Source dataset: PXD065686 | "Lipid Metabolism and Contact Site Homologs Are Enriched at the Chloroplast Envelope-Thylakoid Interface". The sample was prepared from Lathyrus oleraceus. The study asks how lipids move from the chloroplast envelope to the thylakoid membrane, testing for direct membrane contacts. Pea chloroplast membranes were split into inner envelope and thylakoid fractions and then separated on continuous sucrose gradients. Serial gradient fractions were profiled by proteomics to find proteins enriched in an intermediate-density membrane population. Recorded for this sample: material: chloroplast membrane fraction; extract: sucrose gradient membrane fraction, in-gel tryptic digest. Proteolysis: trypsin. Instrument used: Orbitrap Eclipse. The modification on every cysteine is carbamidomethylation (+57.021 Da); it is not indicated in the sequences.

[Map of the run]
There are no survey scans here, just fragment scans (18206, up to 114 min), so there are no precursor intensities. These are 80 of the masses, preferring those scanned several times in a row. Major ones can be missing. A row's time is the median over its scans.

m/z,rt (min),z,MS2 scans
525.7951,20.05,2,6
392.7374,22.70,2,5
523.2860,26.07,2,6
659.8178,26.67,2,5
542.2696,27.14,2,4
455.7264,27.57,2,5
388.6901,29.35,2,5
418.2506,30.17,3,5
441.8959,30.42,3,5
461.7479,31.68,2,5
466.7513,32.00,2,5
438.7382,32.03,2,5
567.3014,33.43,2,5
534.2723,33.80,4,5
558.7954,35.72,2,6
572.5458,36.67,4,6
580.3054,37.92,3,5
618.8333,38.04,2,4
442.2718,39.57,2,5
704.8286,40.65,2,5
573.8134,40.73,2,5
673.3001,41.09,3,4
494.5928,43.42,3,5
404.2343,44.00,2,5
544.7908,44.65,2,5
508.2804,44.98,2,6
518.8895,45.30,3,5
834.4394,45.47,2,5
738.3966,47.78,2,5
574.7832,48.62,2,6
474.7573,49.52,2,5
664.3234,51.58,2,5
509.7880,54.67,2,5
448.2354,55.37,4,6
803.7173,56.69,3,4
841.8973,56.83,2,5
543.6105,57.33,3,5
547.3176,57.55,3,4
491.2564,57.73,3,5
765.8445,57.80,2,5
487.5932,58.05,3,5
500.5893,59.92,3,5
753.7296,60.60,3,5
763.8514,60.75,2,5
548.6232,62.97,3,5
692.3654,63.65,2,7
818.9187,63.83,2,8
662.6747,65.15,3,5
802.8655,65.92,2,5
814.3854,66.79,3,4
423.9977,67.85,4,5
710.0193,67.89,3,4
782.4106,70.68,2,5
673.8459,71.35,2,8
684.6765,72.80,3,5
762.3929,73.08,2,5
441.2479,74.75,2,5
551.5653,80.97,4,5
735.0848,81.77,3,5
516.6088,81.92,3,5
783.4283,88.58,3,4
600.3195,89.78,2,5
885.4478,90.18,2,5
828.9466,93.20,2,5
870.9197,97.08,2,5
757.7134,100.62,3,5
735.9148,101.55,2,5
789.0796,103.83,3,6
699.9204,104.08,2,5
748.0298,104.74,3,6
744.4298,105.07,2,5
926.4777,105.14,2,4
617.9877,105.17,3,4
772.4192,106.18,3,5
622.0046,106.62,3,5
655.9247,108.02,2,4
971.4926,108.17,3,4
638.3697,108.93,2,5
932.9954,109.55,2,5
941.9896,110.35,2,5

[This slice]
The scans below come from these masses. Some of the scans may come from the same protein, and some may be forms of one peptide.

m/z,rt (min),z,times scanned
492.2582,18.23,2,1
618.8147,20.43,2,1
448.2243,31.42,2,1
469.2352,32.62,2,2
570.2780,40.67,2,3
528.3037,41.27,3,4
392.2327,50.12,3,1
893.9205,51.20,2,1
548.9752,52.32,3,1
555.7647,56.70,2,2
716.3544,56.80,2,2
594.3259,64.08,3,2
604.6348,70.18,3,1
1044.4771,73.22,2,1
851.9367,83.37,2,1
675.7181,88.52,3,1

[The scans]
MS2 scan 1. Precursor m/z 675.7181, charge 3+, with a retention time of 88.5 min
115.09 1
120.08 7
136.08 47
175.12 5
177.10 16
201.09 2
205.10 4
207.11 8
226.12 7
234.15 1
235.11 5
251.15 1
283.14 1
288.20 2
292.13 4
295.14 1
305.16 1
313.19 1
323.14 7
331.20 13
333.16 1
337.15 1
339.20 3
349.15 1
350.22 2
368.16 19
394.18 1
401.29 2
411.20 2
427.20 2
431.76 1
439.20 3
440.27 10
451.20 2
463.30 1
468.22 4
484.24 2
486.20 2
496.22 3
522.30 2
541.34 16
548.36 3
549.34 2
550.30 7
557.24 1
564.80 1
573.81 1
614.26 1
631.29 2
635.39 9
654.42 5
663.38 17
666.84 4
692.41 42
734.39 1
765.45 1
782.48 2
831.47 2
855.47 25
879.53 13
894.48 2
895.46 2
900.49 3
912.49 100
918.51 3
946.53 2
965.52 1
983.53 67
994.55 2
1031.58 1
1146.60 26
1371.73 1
Identified fragments: y2 234.15 | y3 331.20 | y5 541.34 | y6 654.42 | y7 782.48 | y8 879.53 | y8 2+ 440.27 | y9 994.55 | b2 201.09 | b5 550.30 | b6 663.38 | b8 831.47 | b9 918.51 | b10 1031.58 | b11 2+ 573.81 | b13 1371.73 | y3-H2O 313.19 | y7-NH3 765.45 | y8-NH3 2+ 431.76 | b9-H2O 900.49 | a5 522.30 | int. PQI 339.20 | int. LVH 350.22 | int. LVHI 463.30 | int. PASLD 484.24 | int. PQIPL 549.34
Sequences that fit:
1) AELVHIPASLDPQIPLPSK (confidence 0.99)
Probably co-isolated: GFYAGYGSFLLR, 2+, precursor 675.85. Ions: y1 175.12 | b2 205.10 | y2 288.20 | b3 368.16 | y3 401.29 | b4 439.20 | b5 496.22 | y4 548.36 | y5 635.39 | y6 692.41 | y7 855.47 | y8 912.49 | y9 983.53 | y10 1146.60

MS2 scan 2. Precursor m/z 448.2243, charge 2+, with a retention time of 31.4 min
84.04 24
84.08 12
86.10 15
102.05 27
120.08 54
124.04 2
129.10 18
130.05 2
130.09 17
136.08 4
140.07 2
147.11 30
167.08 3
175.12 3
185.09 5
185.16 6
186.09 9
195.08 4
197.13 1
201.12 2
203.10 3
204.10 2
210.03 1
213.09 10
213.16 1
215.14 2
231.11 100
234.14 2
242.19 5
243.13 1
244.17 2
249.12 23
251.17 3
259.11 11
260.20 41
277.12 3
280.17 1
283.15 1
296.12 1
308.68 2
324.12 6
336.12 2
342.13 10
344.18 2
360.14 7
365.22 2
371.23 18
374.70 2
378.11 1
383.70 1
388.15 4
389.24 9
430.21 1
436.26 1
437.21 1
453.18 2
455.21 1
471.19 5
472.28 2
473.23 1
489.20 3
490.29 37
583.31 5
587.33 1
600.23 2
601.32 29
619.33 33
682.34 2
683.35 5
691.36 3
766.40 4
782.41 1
Identified fragments: y1 147.11 | y2 260.20 | y3 389.24 | y4 490.29 | y5 619.33 | y6 766.40 | y6 2+ 383.70 | b2 277.12 | y1-H2O 129.10 | y1-NH3 130.09 | y2-H2O 242.19 | y3-H2O 371.23 | y4-H2O 472.28 | y5-H2O 601.32 | y6-H2O 2+ 374.70 | b2-H2O 259.11 | b3-H2O 388.15 | b4-H2O 489.20 | a1 102.05 | a2 249.12 | int. EL-CO 215.14 | int. EL 243.13 | int. ETE-H2O 342.13 | int. TEL 344.18 | int. ETE 360.14 | int. ETEL 473.23 | imm(E-H2O) 84.04 | imm(K-NH3) 84.08 | imm(L/I) 86.10 | imm(F) 120.08
Sequences that fit:
1) EFETELK (confidence 0.99)

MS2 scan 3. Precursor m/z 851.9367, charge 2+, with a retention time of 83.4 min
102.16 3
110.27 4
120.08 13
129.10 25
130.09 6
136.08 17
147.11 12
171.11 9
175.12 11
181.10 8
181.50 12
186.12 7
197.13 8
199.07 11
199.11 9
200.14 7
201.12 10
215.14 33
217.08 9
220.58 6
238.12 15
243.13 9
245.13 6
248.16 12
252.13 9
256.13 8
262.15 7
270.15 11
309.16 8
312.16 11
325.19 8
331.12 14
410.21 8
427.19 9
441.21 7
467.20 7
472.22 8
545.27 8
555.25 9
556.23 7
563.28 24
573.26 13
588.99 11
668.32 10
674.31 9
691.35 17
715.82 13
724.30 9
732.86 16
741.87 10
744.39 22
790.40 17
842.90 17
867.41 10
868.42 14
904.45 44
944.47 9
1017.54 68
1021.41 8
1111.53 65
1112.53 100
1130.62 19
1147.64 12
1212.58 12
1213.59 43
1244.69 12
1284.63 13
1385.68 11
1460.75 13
Identified fragments: y1 147.11 | y2 248.16 | y4 563.28 | y5 691.35 | y6 790.40 | y7 904.45 | y8 1017.54 | y9 1130.62 | y10 1244.69 | y12 1460.75 | b2 243.13 | b5 573.26 | y1-H2O 129.10 | y1-NH3 130.09 | y4-H2O 545.27 | y5-NH3 674.31 | b3-H2O 312.16 | b5-NH3 556.23 | b6-H2O 668.32 | a2 215.14 | int. SEN 331.12
Sequences that fit:
1) EISENILNVQWETK (confidence 0.99)

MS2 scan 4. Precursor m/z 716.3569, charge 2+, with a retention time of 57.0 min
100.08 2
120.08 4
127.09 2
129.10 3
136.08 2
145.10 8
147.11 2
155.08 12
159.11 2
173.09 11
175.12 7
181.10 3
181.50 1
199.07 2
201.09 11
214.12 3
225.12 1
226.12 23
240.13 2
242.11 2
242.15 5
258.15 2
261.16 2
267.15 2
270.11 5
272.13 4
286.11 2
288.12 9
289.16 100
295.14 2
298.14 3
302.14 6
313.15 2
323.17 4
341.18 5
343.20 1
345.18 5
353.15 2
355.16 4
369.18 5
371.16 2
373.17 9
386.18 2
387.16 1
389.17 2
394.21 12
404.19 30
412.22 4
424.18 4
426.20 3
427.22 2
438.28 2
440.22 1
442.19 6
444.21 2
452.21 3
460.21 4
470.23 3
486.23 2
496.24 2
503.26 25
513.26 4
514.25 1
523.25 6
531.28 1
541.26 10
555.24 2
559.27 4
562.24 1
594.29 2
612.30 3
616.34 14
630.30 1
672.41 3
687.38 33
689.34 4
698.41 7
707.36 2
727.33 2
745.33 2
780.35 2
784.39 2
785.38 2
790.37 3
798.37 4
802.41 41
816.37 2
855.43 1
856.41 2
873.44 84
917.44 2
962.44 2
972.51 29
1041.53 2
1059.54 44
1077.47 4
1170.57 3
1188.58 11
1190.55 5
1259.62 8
Identified fragments: y1 175.12 | y2 289.16 | y3 404.19 | y4 503.26 | y5 616.34 | y6 687.38 | y7 802.41 | y8 873.44 | y9 972.51 | y10 1059.54 | y11 1188.58 | y12 1259.62 | b2 173.09 | b4 373.17 | b5 460.21 | b6 559.27 | b8 745.33 | b9 816.37 | y2-NH3 272.13 | y3-H2O 386.18 | y4-NH3 486.23 | y7-H2O 784.39 | y7-NH3 785.38 | y8-H2O 855.43 | y8-NH3 856.41 | y10-H2O 1041.53 | y11-H2O 1170.57 | b2-H2O 155.08 | b3-H2O 226.12 | b4-H2O 355.16 | b5-H2O 442.19 | b6-H2O 541.26 | b7-H2O 612.30 | b8-H2O 727.33 | b9-H2O 798.37 | a2 145.10 | a4 345.18 | a6 531.28 | p-H2O 2+ 707.36 | int. AE 201.09 | int. SVA-H2O 240.13 | int. SVA 258.15 | int. AES-H2O 270.11 | int. AES 288.12 | int. TAE 302.14 | int. TAES 389.17
Sequences that fit:
1) ATAESVADAIVN[+0.9840]NR (confidence 0.99)

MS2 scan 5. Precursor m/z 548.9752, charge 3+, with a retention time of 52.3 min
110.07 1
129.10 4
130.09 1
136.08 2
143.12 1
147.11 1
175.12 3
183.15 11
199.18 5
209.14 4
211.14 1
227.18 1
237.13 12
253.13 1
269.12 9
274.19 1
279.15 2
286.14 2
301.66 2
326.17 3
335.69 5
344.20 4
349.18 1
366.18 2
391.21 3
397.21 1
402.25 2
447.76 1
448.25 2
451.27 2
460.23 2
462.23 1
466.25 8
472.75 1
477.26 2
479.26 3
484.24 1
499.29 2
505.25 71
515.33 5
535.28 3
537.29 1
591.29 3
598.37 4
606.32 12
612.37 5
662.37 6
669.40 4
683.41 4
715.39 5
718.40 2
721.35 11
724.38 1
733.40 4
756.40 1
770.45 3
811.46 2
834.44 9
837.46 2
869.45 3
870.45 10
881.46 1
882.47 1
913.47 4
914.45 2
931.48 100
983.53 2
Identified fragments: y1 175.12 | y2 274.19 | y3 402.25 | y4 515.33 | y5 662.37 | y6 733.40 | b4 499.29 | b5 612.37 | b6 683.41 | b7 811.46 | y5-CH4SO 598.37 | y6-CH4SO 669.40 | y7-CH4SO 770.45 | y8-H2O 2+ 472.75 | b8-H2O 2+ 447.76 | b8-NH3 2+ 448.25
Sequences that fit:
1) KQELLAQTAM[+15.9949]LQVR (confidence 0.90)
Probably co-isolated: HVPGNPIPLDASVSSR, 3+, precursor 549.29. Ions: b2 237.13 | y3 349.18 | b4 391.21 | b5 505.25 | y5 535.28 | y6 606.32 | b7 715.39 | y7 721.35 | y9 931.48

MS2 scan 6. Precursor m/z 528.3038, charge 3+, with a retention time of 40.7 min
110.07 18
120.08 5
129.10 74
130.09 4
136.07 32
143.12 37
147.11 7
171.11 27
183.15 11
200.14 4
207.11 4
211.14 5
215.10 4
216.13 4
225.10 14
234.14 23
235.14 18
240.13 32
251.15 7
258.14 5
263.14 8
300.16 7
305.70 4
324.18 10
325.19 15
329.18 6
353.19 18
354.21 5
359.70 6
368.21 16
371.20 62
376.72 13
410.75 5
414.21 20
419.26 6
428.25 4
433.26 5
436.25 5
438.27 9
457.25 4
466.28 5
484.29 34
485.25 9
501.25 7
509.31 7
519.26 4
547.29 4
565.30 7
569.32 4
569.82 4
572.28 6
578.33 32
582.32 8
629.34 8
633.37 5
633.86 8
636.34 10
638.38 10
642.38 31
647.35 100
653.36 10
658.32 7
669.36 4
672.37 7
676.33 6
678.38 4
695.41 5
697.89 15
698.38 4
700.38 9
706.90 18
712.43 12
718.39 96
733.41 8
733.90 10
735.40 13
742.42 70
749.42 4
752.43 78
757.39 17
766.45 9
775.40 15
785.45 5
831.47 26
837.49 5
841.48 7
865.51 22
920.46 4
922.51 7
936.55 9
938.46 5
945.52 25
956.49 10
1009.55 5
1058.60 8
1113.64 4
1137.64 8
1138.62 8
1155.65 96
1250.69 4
Identified fragments: y1 147.11 | y2 234.14 | y3 371.20 | y4 484.29 | y5 647.35 | y5 2+ 324.18 | y6 718.39 | y6 2+ 359.70 | y7 831.47 | y8 945.52 | y9 1058.60 | y10 1155.65 | y10 2+ 578.33 | y11 2+ 642.38 | y12 2+ 706.90 | y13 2+ 742.42 | b2 171.11 | b3 300.16 | b4 428.25 | b6 638.38 | b7 752.43 | b7 2+ 376.72 | b8 865.51 | b8 2+ 433.26 | b9 936.55 | y1-H2O 129.10 | y1-NH3 130.09 | y2-H2O 216.13 | y3-H2O 353.19 | y4-H2O 466.28 | y5-H2O 629.34 | y6-H2O 700.38 | y10-H2O 1137.64 | y10-NH3 1138.62 | y10-H2O 2+ 569.32 | y10-NH3 2+ 569.82 | y11-H2O 2+ 633.37 | y11-NH3 2+ 633.86 | y12-H2O 2+ 697.89 | y12-NH3 2+ 698.38 | y13-H2O 2+ 733.41 | y13-NH3 2+ 733.90 | b7-NH3 735.40 | b7-NH3 2+ 368.21 | a2 143.12 | int. PL-CO 183.15 | int. PL 211.14 | int. HS 225.10 | int. EK-H2O 240.13 | int. IH 251.15 | int. EK 258.14 | int. PLN 325.19 | int. AEK 329.18 | int. YIH 414.21 | int. PLNL 438.27 | int. AYIH 485.25 | int. YIHS 501.25 | int. PLNLA 509.31 | int. PLNLAY 672.37 | imm(H) 110.07 | imm(Y) 136.07
Sequences that fit:
1) VAEKPLNLAYIHSK (confidence 0.99)

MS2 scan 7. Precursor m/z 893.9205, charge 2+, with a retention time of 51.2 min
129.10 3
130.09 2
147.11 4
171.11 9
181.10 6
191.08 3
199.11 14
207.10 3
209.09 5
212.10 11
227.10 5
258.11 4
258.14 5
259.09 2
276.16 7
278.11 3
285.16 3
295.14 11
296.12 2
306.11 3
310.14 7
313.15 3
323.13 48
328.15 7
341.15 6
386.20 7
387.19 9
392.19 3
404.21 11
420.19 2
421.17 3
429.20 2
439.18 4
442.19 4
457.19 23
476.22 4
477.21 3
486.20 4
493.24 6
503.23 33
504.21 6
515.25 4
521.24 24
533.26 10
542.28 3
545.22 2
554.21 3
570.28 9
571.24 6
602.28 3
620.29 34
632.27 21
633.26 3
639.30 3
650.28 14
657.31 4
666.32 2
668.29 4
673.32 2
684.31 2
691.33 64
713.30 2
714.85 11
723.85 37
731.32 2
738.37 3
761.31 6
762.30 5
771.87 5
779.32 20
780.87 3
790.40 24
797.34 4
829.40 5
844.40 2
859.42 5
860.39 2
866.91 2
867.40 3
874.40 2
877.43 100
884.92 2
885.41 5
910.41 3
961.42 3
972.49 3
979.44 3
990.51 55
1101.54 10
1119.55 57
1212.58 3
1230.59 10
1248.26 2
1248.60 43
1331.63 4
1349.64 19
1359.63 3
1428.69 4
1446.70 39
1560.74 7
Identified fragments: y1 147.11 | y2 276.16 | y3 404.21 | y4 533.26 | y5 620.29 | y6 691.33 | y7 790.40 | y8 877.43 | y9 990.51 | y10 1119.55 | y11 1248.60 | y12 1349.64 | y13 1446.70 | y13 2+ 723.85 | y14 1560.74 | y14 2+ 780.87 | y15 2+ 829.40 | b2 227.10 | b3 341.15 | b6 668.29 | b7 797.34 | b8 910.41 | y1-H2O 129.10 | y1-NH3 130.09 | y2-H2O 258.14 | y3-H2O 386.20 | y3-NH3 387.19 | y4-H2O 515.25 | y5-H2O 602.28 | y6-H2O 673.32 | y8-H2O 859.42 | y8-NH3 860.39 | y9-H2O 972.49 | y10-H2O 1101.54 | y11-H2O 1230.59 | y12-H2O 1331.63 | y12-H2O 2+ 666.32 | y13-H2O 1428.69 | y13-H2O 2+ 714.85 | y14-H2O 2+ 771.87 | b2-H2O 209.09 | b3-H2O 323.13 | b4-H2O 420.19 | b4-NH3 421.17 | b5-H2O 521.24 | b6-H2O 650.28 | b7-H2O 779.32 | b9-H2O 979.44 | a2 199.11 | a3 313.15 | p-H2O 2+ 884.92 | p-NH3 2+ 885.41 | int. VA 171.11 | int. PN 212.10 | int. EQ 258.11 | int. EE 259.09 | int. PTE-H2O 310.14 | int. PTE 328.15 | int. NPTE 442.19 | int. PTEE 457.19 | int. PTEEI 570.28 | int. PTEEIS 657.31
Sequences that fit:
1) EPNPTEEISVASEQEK (confidence 0.99)

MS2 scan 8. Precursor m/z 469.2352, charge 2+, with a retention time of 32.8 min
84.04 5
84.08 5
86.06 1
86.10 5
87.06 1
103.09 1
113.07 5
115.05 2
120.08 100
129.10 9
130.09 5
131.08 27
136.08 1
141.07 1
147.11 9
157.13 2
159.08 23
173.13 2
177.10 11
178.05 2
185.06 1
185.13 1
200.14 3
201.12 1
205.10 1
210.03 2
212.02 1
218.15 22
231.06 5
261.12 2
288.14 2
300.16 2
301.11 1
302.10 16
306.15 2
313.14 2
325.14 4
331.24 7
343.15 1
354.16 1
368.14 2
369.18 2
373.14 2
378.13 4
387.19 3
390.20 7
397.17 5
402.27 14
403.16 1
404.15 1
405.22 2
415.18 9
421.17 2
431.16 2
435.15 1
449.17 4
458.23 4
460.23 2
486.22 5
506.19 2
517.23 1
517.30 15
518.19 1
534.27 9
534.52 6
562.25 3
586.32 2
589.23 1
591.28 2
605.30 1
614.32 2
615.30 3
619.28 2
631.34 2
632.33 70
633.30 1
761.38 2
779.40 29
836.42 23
Identified fragments: none
Sequences that fit: unidentified
Part of the spectrum fits: TGFNDAIAK, 2+, precursor 468.74. Ions: y1 147.11 | b2 159.08 | y2 218.15 | b3 306.15 | y3 331.24 | y4 402.27 | y5 517.30 | y6 631.34

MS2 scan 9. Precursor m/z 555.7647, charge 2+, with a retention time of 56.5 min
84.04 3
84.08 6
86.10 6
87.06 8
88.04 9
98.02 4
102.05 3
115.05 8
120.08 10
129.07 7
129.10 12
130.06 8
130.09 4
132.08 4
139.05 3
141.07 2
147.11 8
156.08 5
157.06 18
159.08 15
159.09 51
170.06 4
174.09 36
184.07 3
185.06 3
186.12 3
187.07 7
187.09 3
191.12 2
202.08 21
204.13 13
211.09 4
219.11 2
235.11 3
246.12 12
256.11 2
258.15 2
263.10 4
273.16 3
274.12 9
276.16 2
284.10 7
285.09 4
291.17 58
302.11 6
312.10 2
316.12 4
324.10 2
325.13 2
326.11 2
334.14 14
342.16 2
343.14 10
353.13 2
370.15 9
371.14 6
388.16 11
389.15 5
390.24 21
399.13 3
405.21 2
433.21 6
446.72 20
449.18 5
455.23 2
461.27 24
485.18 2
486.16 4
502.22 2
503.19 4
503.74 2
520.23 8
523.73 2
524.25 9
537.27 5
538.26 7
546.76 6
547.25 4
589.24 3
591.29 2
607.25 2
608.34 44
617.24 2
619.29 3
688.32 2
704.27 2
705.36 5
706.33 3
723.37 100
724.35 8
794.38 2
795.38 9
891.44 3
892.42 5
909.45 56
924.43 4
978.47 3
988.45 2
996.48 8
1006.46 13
Identified fragments: y1 147.11 | y2 204.13 | y3 291.17 | y4 390.24 | y5 461.27 | y6 608.34 | y7 723.37 | y8 909.45 | y8 2+ 455.23 | y9 996.48 | b2 202.08 | b3 388.16 | b4 503.19 | y1-H2O 129.10 | y1-NH3 130.09 | y2-H2O 186.12 | y3-H2O 273.16 | y7-H2O 705.36 | y8-H2O 891.44 | y8-NH3 892.42 | y8-NH3 2+ 446.72 | y9-H2O 978.47 | b2-H2O 184.07 | b2-NH3 185.06 | b3-H2O 370.15 | b3-NH3 371.14 | b4-H2O 485.18 | b4-NH3 486.16 | b6-NH3 704.27 | a1 87.06 | a2 174.09 | p-H2O 2+ 546.76 | p-NH3 2+ 547.25 | int. FA-CO 191.12 | int. FA 219.11 | int. DF-CO 235.11 | int. SW-CO 246.12 | int. SW-H2O 256.11 | int. AVS 258.15 | int. DF 263.10 | int. SW 274.12 | int. WD 302.11 | int. DFA 334.14 | int. SWD 389.15 | int. FAVS 405.21 | int. DFAV 433.21 | int. WDF 449.18 | imm(K-NH3) 84.08 | imm(D) 88.04 | imm(F) 120.08 | imm(W) 159.09
Sequences that fit:
1) NSWDFAVSGK (confidence 0.99)

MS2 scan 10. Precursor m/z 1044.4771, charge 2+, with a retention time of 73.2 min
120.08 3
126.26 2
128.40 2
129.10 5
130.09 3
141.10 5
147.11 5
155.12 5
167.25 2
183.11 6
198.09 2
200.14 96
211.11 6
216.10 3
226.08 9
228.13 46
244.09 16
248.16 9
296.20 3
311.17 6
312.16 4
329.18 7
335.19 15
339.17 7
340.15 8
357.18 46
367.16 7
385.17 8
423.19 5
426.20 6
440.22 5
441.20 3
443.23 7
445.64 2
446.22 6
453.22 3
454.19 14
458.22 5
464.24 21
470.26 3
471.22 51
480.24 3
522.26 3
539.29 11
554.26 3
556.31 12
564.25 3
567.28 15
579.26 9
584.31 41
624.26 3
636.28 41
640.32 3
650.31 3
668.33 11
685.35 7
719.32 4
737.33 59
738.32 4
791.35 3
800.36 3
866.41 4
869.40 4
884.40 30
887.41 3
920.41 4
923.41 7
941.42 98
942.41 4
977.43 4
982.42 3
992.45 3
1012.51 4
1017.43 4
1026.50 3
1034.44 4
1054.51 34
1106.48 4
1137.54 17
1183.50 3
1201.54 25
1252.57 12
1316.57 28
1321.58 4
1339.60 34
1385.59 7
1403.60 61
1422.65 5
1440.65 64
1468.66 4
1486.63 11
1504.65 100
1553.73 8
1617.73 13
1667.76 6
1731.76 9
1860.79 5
Identified fragments: y1 147.11 | y2 248.16 | y3 335.19 | y4 464.24 | y5 579.26 | y6 636.28 | y7 737.33 | y8 884.40 | y9 941.42 | y10 1054.51 | y11 1201.54 | y12 1316.57 | y13 1403.60 | y14 1504.65 | y15 1617.73 | y16 1731.76 | b2 228.13 | b3 357.18 | b4 471.22 | b5 584.31 | b6 685.35 | b8 887.41 | b9 1034.44 | y1-H2O 129.10 | y1-NH3 130.09 | y4-H2O 446.22 | y7-H2O 719.32 | y9-H2O 923.41 | y11-CH4SO 1137.54 | y12-CH4SO 1252.57 | y13-CH4SO 1339.60 | y13-H2O 1385.59 | y14-CH4SO 1440.65 | y14-H2O 1486.63 | y15-CH4SO 1553.73 | y15-H2O 2+ 800.36 | b2-NH3 211.11 | b3-H2O 339.17 | b3-NH3 340.15 | b4-NH3 454.19 | b5-NH3 567.28 | b6-NH3 668.33 | b8-H2O 869.40 | b9-NH3 1017.43 | a2 200.14 | a3 329.18 | a4 443.23 | a5 556.31 | int. EN-CO 216.10 | int. EN-H2O 226.08 | int. EN 244.09 | int. ENIT 458.22 | int. IENI 470.26 | imm(F) 120.08
Sequences that fit:
1) NIENITSDM[+15.9949]LGFTGDESTK (confidence 0.99)

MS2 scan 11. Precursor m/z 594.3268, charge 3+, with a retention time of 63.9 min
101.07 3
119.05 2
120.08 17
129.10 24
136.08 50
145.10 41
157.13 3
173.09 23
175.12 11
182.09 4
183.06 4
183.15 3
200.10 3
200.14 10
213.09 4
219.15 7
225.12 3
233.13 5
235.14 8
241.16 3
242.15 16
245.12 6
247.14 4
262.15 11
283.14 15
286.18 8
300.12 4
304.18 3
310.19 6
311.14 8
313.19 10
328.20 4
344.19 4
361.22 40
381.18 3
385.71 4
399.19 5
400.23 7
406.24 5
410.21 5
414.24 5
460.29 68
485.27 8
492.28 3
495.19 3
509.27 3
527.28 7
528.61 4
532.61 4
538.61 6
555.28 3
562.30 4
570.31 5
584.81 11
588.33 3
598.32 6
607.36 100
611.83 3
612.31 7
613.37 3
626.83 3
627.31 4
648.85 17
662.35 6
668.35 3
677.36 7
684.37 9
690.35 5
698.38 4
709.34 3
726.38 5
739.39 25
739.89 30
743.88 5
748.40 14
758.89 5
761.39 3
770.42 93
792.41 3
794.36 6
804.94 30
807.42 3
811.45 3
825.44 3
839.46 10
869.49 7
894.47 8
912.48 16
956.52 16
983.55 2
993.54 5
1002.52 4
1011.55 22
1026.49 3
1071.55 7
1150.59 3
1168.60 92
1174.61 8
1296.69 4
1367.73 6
Identified fragments: y1 175.12 | y2 262.15 | y3 361.22 | y4 460.29 | y5 607.36 | y5 2+ 304.18 | y6 770.42 | y6 2+ 385.71 | y7 869.49 | y8 956.52 | y9 1071.55 | y10 1168.60 | y10 2+ 584.81 | y11 1296.69 | y11 2+ 648.85 | y12 1367.73 | y12 2+ 684.37 | y13 2+ 748.40 | y14 2+ 804.94 | b2 173.09 | b3 286.18 | b4 414.24 | b5 485.27 | b6 613.37 | b8 825.44 | b9 912.48 | b10 1011.55 | b11 1174.61 | y2-NH3 245.12 | y3-NH3 344.19 | y10-H2O 1150.59 | y13-H2O 2+ 739.39 | y13-NH3 2+ 739.89 | b9-H2O 894.47 | b10-H2O 993.54 | a2 145.10 | a10 983.55 | int. QA 200.10 | int. AK 200.14 | int. PD 213.09 | int. FV-CO 219.15 | int. IQ 242.15 | int. FV 247.14 | int. YF-CO 283.14 | int. PDS 300.12 | int. YF 311.14 | int. AIQ 313.19 | int. QAK 328.20 | int. PDSV 399.19 | int. VYF 410.21 | int. VYFV 509.27 | imm(Q) 101.07 | imm(F) 120.08 | imm(Y) 136.08
Sequences that fit:
1) TAIQAKPDSVYFVVSR (confidence 0.99)

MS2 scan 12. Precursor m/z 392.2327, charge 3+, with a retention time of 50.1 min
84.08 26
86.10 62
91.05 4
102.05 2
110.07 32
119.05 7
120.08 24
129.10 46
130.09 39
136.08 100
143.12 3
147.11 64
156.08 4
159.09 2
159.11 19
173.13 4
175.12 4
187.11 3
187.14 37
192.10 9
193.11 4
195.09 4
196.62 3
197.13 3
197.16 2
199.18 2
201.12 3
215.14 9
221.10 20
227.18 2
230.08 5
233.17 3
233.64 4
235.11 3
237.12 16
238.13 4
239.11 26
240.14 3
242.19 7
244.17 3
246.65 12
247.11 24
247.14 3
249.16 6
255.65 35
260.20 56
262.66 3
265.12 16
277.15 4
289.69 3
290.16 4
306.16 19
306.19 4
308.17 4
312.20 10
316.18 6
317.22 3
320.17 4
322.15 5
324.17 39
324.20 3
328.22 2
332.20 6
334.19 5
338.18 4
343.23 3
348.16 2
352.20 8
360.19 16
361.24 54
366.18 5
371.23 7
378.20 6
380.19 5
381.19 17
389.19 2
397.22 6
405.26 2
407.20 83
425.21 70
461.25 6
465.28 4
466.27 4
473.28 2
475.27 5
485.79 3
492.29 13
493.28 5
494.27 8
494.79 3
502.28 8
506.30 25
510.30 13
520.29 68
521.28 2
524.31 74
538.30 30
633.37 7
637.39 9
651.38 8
Identified fragments: y1 147.11 | y2 260.20 | y3 361.24 | y4 524.31 | y4 2+ 262.66 | y5 637.39 | y8 2+ 494.79 | b2 187.11 | b3 324.17 | b4 425.21 | b5 538.30 | b6 651.38 | y1-H2O 129.10 | y1-NH3 130.09 | y2-H2O 242.19 | y3-H2O 343.23 | y4-H2O 506.30 | y8-H2O 2+ 485.79 | b3-H2O 306.16 | b4-H2O 407.20 | b5-H2O 520.29 | b6-H2O 633.37 | a2 159.11 | a4 397.22 | a5 510.30 | int. TL-CO 187.14 | int. TL-H2O 197.13 | int. LI-CO 199.18 | int. TL 215.14 | int. HT-H2O 221.10 | int. LI 227.18 | int. YT-CO 237.12 | int. HT 239.11 | int. YT-H2O 247.11 | int. IY-CO 249.16 | int. YT 265.12 | int. IY 277.15 | int. VHT-H2O 320.17 | int. TLI 328.22 | int. HTL-H2O 334.19 | int. VHT 338.18 | int. HTL 352.20 | int. IYT-H2O 360.19 | int. IYT 378.20 | int. HTLI 465.28 | imm(K-NH3) 84.08 | imm(L/I) 86.10 | imm(H) 110.07 | imm(Y) 136.08
Sequences that fit:
1) SVHTLIYTLK (confidence 0.99)

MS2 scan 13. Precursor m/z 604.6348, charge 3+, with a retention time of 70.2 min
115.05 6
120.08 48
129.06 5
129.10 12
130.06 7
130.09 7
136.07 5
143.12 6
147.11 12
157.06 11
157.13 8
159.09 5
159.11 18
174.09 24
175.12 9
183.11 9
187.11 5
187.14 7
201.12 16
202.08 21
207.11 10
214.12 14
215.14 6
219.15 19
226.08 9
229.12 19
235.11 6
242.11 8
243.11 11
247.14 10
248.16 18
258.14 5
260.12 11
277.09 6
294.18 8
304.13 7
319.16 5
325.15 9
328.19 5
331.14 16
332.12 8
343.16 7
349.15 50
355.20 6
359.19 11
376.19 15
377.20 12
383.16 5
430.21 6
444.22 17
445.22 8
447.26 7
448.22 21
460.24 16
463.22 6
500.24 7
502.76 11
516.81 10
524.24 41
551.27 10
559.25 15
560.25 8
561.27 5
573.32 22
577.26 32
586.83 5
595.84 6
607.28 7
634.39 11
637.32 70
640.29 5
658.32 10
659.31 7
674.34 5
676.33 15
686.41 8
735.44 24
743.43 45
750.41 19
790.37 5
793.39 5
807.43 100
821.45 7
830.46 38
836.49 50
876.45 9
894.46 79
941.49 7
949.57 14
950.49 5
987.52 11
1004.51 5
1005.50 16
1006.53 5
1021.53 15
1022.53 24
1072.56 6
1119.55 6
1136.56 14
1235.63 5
Identified fragments: y1 147.11 | y2 248.16 | y3 377.20 | y4 524.24 | y5 637.32 | y5 2+ 319.16 | y6 750.41 | y7 807.43 | y8 894.46 | y10 1136.56 | y11 1235.63 | b2 202.08 | b3 349.15 | b4 448.22 | b5 577.26 | b6 676.33 | b7 790.37 | y1-H2O 129.10 | y1-NH3 130.09 | y3-H2O 359.19 | y4-CH4SO 460.24 | y5-CH4SO 573.32 | y6-CH4SO 686.41 | y7-CH4SO 743.43 | y8-CH4SO 830.46 | y8-H2O 876.45 | y9-H2O 1004.51 | y9-NH3 1005.50 | y9-H2O 2+ 502.76 | y10-CH4SO 1072.56 | y10-NH3 1119.55 | b3-H2O 331.14 | b3-NH3 332.12 | b4-H2O 430.21 | b5-H2O 559.25 | b6-H2O 658.32 | b6-NH3 659.31 | a2 174.09 | int. VE-CO 201.12 | int. SF-CO 207.11 | int. VN 214.12 | int. FV-CO 219.15 | int. VE 229.12 | int. SF 235.11 | int. NQ 243.11 | int. FV 247.14 | int. SGL 258.14 | int. M[+15.9949]E 277.09 | int. EVN-H2O 325.15 | int. VEV 328.19 | int. EVN 343.16 | int. FVE 376.19 | int. SFVE 463.22 | imm(F) 120.08
Sequences that fit:
1) NSFVEVNQSGLLM[+15.9949]ETK (confidence 0.99)
Probably co-isolated: TGTLTTGGLIFK, 2+, precursor 604.85. Ions: b3 260.12 | y2 294.18 | y6 634.39 | y7 735.44 | y8 836.49 | y9 949.57

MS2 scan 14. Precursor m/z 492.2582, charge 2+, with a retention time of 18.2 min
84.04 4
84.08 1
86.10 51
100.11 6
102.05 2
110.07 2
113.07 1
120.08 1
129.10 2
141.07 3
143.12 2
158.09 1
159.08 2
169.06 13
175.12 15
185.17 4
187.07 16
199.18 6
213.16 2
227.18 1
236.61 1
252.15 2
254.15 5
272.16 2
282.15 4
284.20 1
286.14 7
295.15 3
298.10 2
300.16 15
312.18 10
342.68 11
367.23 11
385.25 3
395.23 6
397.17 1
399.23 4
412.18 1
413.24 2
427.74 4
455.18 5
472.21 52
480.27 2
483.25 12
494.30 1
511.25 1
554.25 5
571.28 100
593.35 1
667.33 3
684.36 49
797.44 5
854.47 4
Identified fragments: y1 175.12 | y2 312.18 | y3 472.21 | y4 571.28 | y4 2+ 286.14 | y5 684.36 | y5 2+ 342.68 | y6 797.44 | y6 2+ 399.23 | y7 854.47 | y7 2+ 427.74 | b2 187.07 | b3 300.16 | b4 413.24 | y1-NH3 158.09 | y2-NH3 295.15 | y3-NH3 455.18 | y4-NH3 554.25 | y5-NH3 667.33 | b2-H2O 169.06 | b3-H2O 282.15 | b4-H2O 395.23 | b5-H2O 494.30 | a1 102.05 | a2 159.08 | a3 272.16 | a4 385.25 | p-H2O 2+ 483.25 | int. IV-CO 185.17 | int. LI-CO 199.18 | int. IV 213.16 | int. LI 227.18 | int. GLI 284.20 | int. CH 298.10 | int. VCH 397.17 | imm(E-H2O) 84.04 | imm(L/I) 86.10 | imm(H) 110.07
Sequences that fit:
1) EGLIVCHR (confidence 0.99)

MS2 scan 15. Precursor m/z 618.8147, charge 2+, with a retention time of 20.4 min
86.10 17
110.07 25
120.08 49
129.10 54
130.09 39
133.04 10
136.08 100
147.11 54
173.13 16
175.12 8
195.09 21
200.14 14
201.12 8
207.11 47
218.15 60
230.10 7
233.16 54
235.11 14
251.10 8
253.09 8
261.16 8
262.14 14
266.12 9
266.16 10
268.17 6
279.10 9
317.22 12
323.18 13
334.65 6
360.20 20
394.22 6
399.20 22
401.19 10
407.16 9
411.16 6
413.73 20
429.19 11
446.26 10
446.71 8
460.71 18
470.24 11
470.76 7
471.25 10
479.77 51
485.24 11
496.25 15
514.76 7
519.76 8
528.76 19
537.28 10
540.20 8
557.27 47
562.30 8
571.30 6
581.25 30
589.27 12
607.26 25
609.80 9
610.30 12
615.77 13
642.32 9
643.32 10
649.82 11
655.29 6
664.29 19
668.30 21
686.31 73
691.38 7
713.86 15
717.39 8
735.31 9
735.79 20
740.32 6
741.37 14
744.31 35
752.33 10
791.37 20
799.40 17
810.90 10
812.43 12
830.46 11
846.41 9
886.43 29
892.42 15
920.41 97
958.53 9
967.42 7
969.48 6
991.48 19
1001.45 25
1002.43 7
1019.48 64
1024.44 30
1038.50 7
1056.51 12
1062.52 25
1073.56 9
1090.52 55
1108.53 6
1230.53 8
Identified fragments: y1 147.11 | y2 218.15 | y3 317.22 | y4 446.26 | y6 717.39 | y7 830.46 | y8 958.53 | y8 2+ 479.77 | y9 1073.56 | y9 2+ 537.28 | b2 279.10 | b3 407.16 | b6 791.37 | b7 920.41 | b7 2+ 460.71 | b8 1019.48 | b9 1090.52 | y1-H2O 129.10 | y1-NH3 130.09 | y2-H2O 200.14 | y2-NH3 201.12 | y8-H2O 2+ 470.76 | y8-NH3 2+ 471.25 | a2 251.10 | a7 892.42 | a8 991.48 | a9 1062.52 | p-H2O 2+ 609.80 | p-NH3 2+ 610.30 | imm(L/I) 86.10 | imm(Y) 136.08
Sequences that fit:
1) YDQLRDEVAK (confidence 0.99)
Probably co-isolated: YAGHKPSIDSIESAHDK, 3+, precursor 618.97. Ions: b2 235.11 | y2 262.14 | y3 399.20 | b4 429.19 | y4 470.24 | y5 557.27 | y6 686.31 | b7 741.37 | y7 799.40 | y8 886.43 | b9 969.48 | y9 1001.45 | b10 1056.51

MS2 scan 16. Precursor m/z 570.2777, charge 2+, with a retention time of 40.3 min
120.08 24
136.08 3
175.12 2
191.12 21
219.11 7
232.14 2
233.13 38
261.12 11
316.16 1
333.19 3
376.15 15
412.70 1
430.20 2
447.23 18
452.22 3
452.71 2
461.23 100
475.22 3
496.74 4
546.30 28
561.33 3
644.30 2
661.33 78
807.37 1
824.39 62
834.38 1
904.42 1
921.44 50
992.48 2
Identified fragments: y1 175.12 | y2 232.14 | y3 333.19 | y4 447.23 | y5 546.30 | y6 661.33 | y7 824.39 | y7 2+ 412.70 | y8 921.44 | y8 2+ 461.23 | y9 992.48 | y9 2+ 496.74 | b2 219.11 | b3 316.16 | b7 807.37 | y4-NH3 430.20 | y6-NH3 644.30 | y8-NH3 904.42 | y8-H2O 2+ 452.22 | y8-NH3 2+ 452.71 | a2 191.12 | int. PY-CO 233.13 | int. PY 261.12 | int. PYD 376.15 | int. PYDV 475.22 | imm(F) 120.08 | imm(Y) 136.08
Sequences that fit:
1) FAPYDVNTGR (confidence 0.99)

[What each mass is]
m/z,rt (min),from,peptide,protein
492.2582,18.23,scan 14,EGLIVCHR,Protein TRIGALACTOSYLDIACYLGLYCEROL 2 (A0A9D5B2Y1)
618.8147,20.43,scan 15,YDQLRDEVAK,AtTam37 zinc finger domain-containing protein (A0A9D4WZA6)
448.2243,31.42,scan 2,EFETELK,TATA
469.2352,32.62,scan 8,unknown,-
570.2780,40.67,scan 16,FAPYDVNTGR,Rubredoxin family protein (A0A9D4YKM3)
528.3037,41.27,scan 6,VAEKPLNLAYIHSK,OEP24
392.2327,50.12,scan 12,SVHTLIYTLK,Protein TRIGALACTOSYLDIACYLGLYCEROL 2 (A0A9D5B2Y1)
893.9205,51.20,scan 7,EPNPTEEISVASEQEK,TATA
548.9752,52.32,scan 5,KQELLAQTAM[+15.9949]LQVR,Uncharacterized protein (A0A9D5AZ53)
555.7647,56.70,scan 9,NSWDFAVSGK,OEP24
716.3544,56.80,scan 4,ATAESVADAIVN[+0.9840]NR,AtTam37 zinc finger domain-containing protein (A0A9D4WZA6)
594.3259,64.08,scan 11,TAIQAKPDSVYFVVSR,Rubredoxin family protein (A0A9D4YKM3)
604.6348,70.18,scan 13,NSFVEVNQSGLLM[+15.9949]ETK,Protein TRIGALACTOSYLDIACYLGLYCEROL 2 (A0A9D5B2Y1)
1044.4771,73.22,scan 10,NIENITSDM[+15.9949]LGFTGDESTK,Protein TRIGALACTOSYLDIACYLGLYCEROL 2 (A0A9D5B2Y1)
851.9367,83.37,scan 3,EISENILNVQWETK,AtTam37 zinc finger domain-containing protein (A0A9D4WZA6)
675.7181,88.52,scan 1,AELVHIPASLDPQIPLPSK,AtTam37 zinc finger domain-containing protein (A0A9D4WZA6)

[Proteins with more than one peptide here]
- Scans 1, 3, 4 and 15: 4 peptides of AtTam37 zinc finger domain-containing protein (KIW84_056790, A0A9D4WZA6). These scans cover residues 134-166, 260-269 and 359-372 of its 472 residues.
- Scans 2 and 7: 2 peptides of Sec-independent protein translocase protein TATA, chloroplastic (TATA, Q9XH46). These scans cover residues 102-108 and 110-125 of its 137 residues.
- Scans 6 and 9: 2 peptides of Outer envelope pore protein 24, chloroplastic (OEP24, O49929). These scans cover residues 79-92 and 145-154 of its 213 residues.
- Scans 10, 12, 13 and 14: 4 peptides of Protein TRIGALACTOSYLDIACYLGLYCEROL 2 (KIW84_020685, A0A9D5B2Y1). These scans cover residues 184-199, 223-230 and 340-368 of its 387 residues.
- Scans 11 and 16: 2 peptides of Rubredoxin family protein (KIW84_025499, A0A9D4YKM3). These scans cover residues 142-157 and 223-232 of its 264 residues.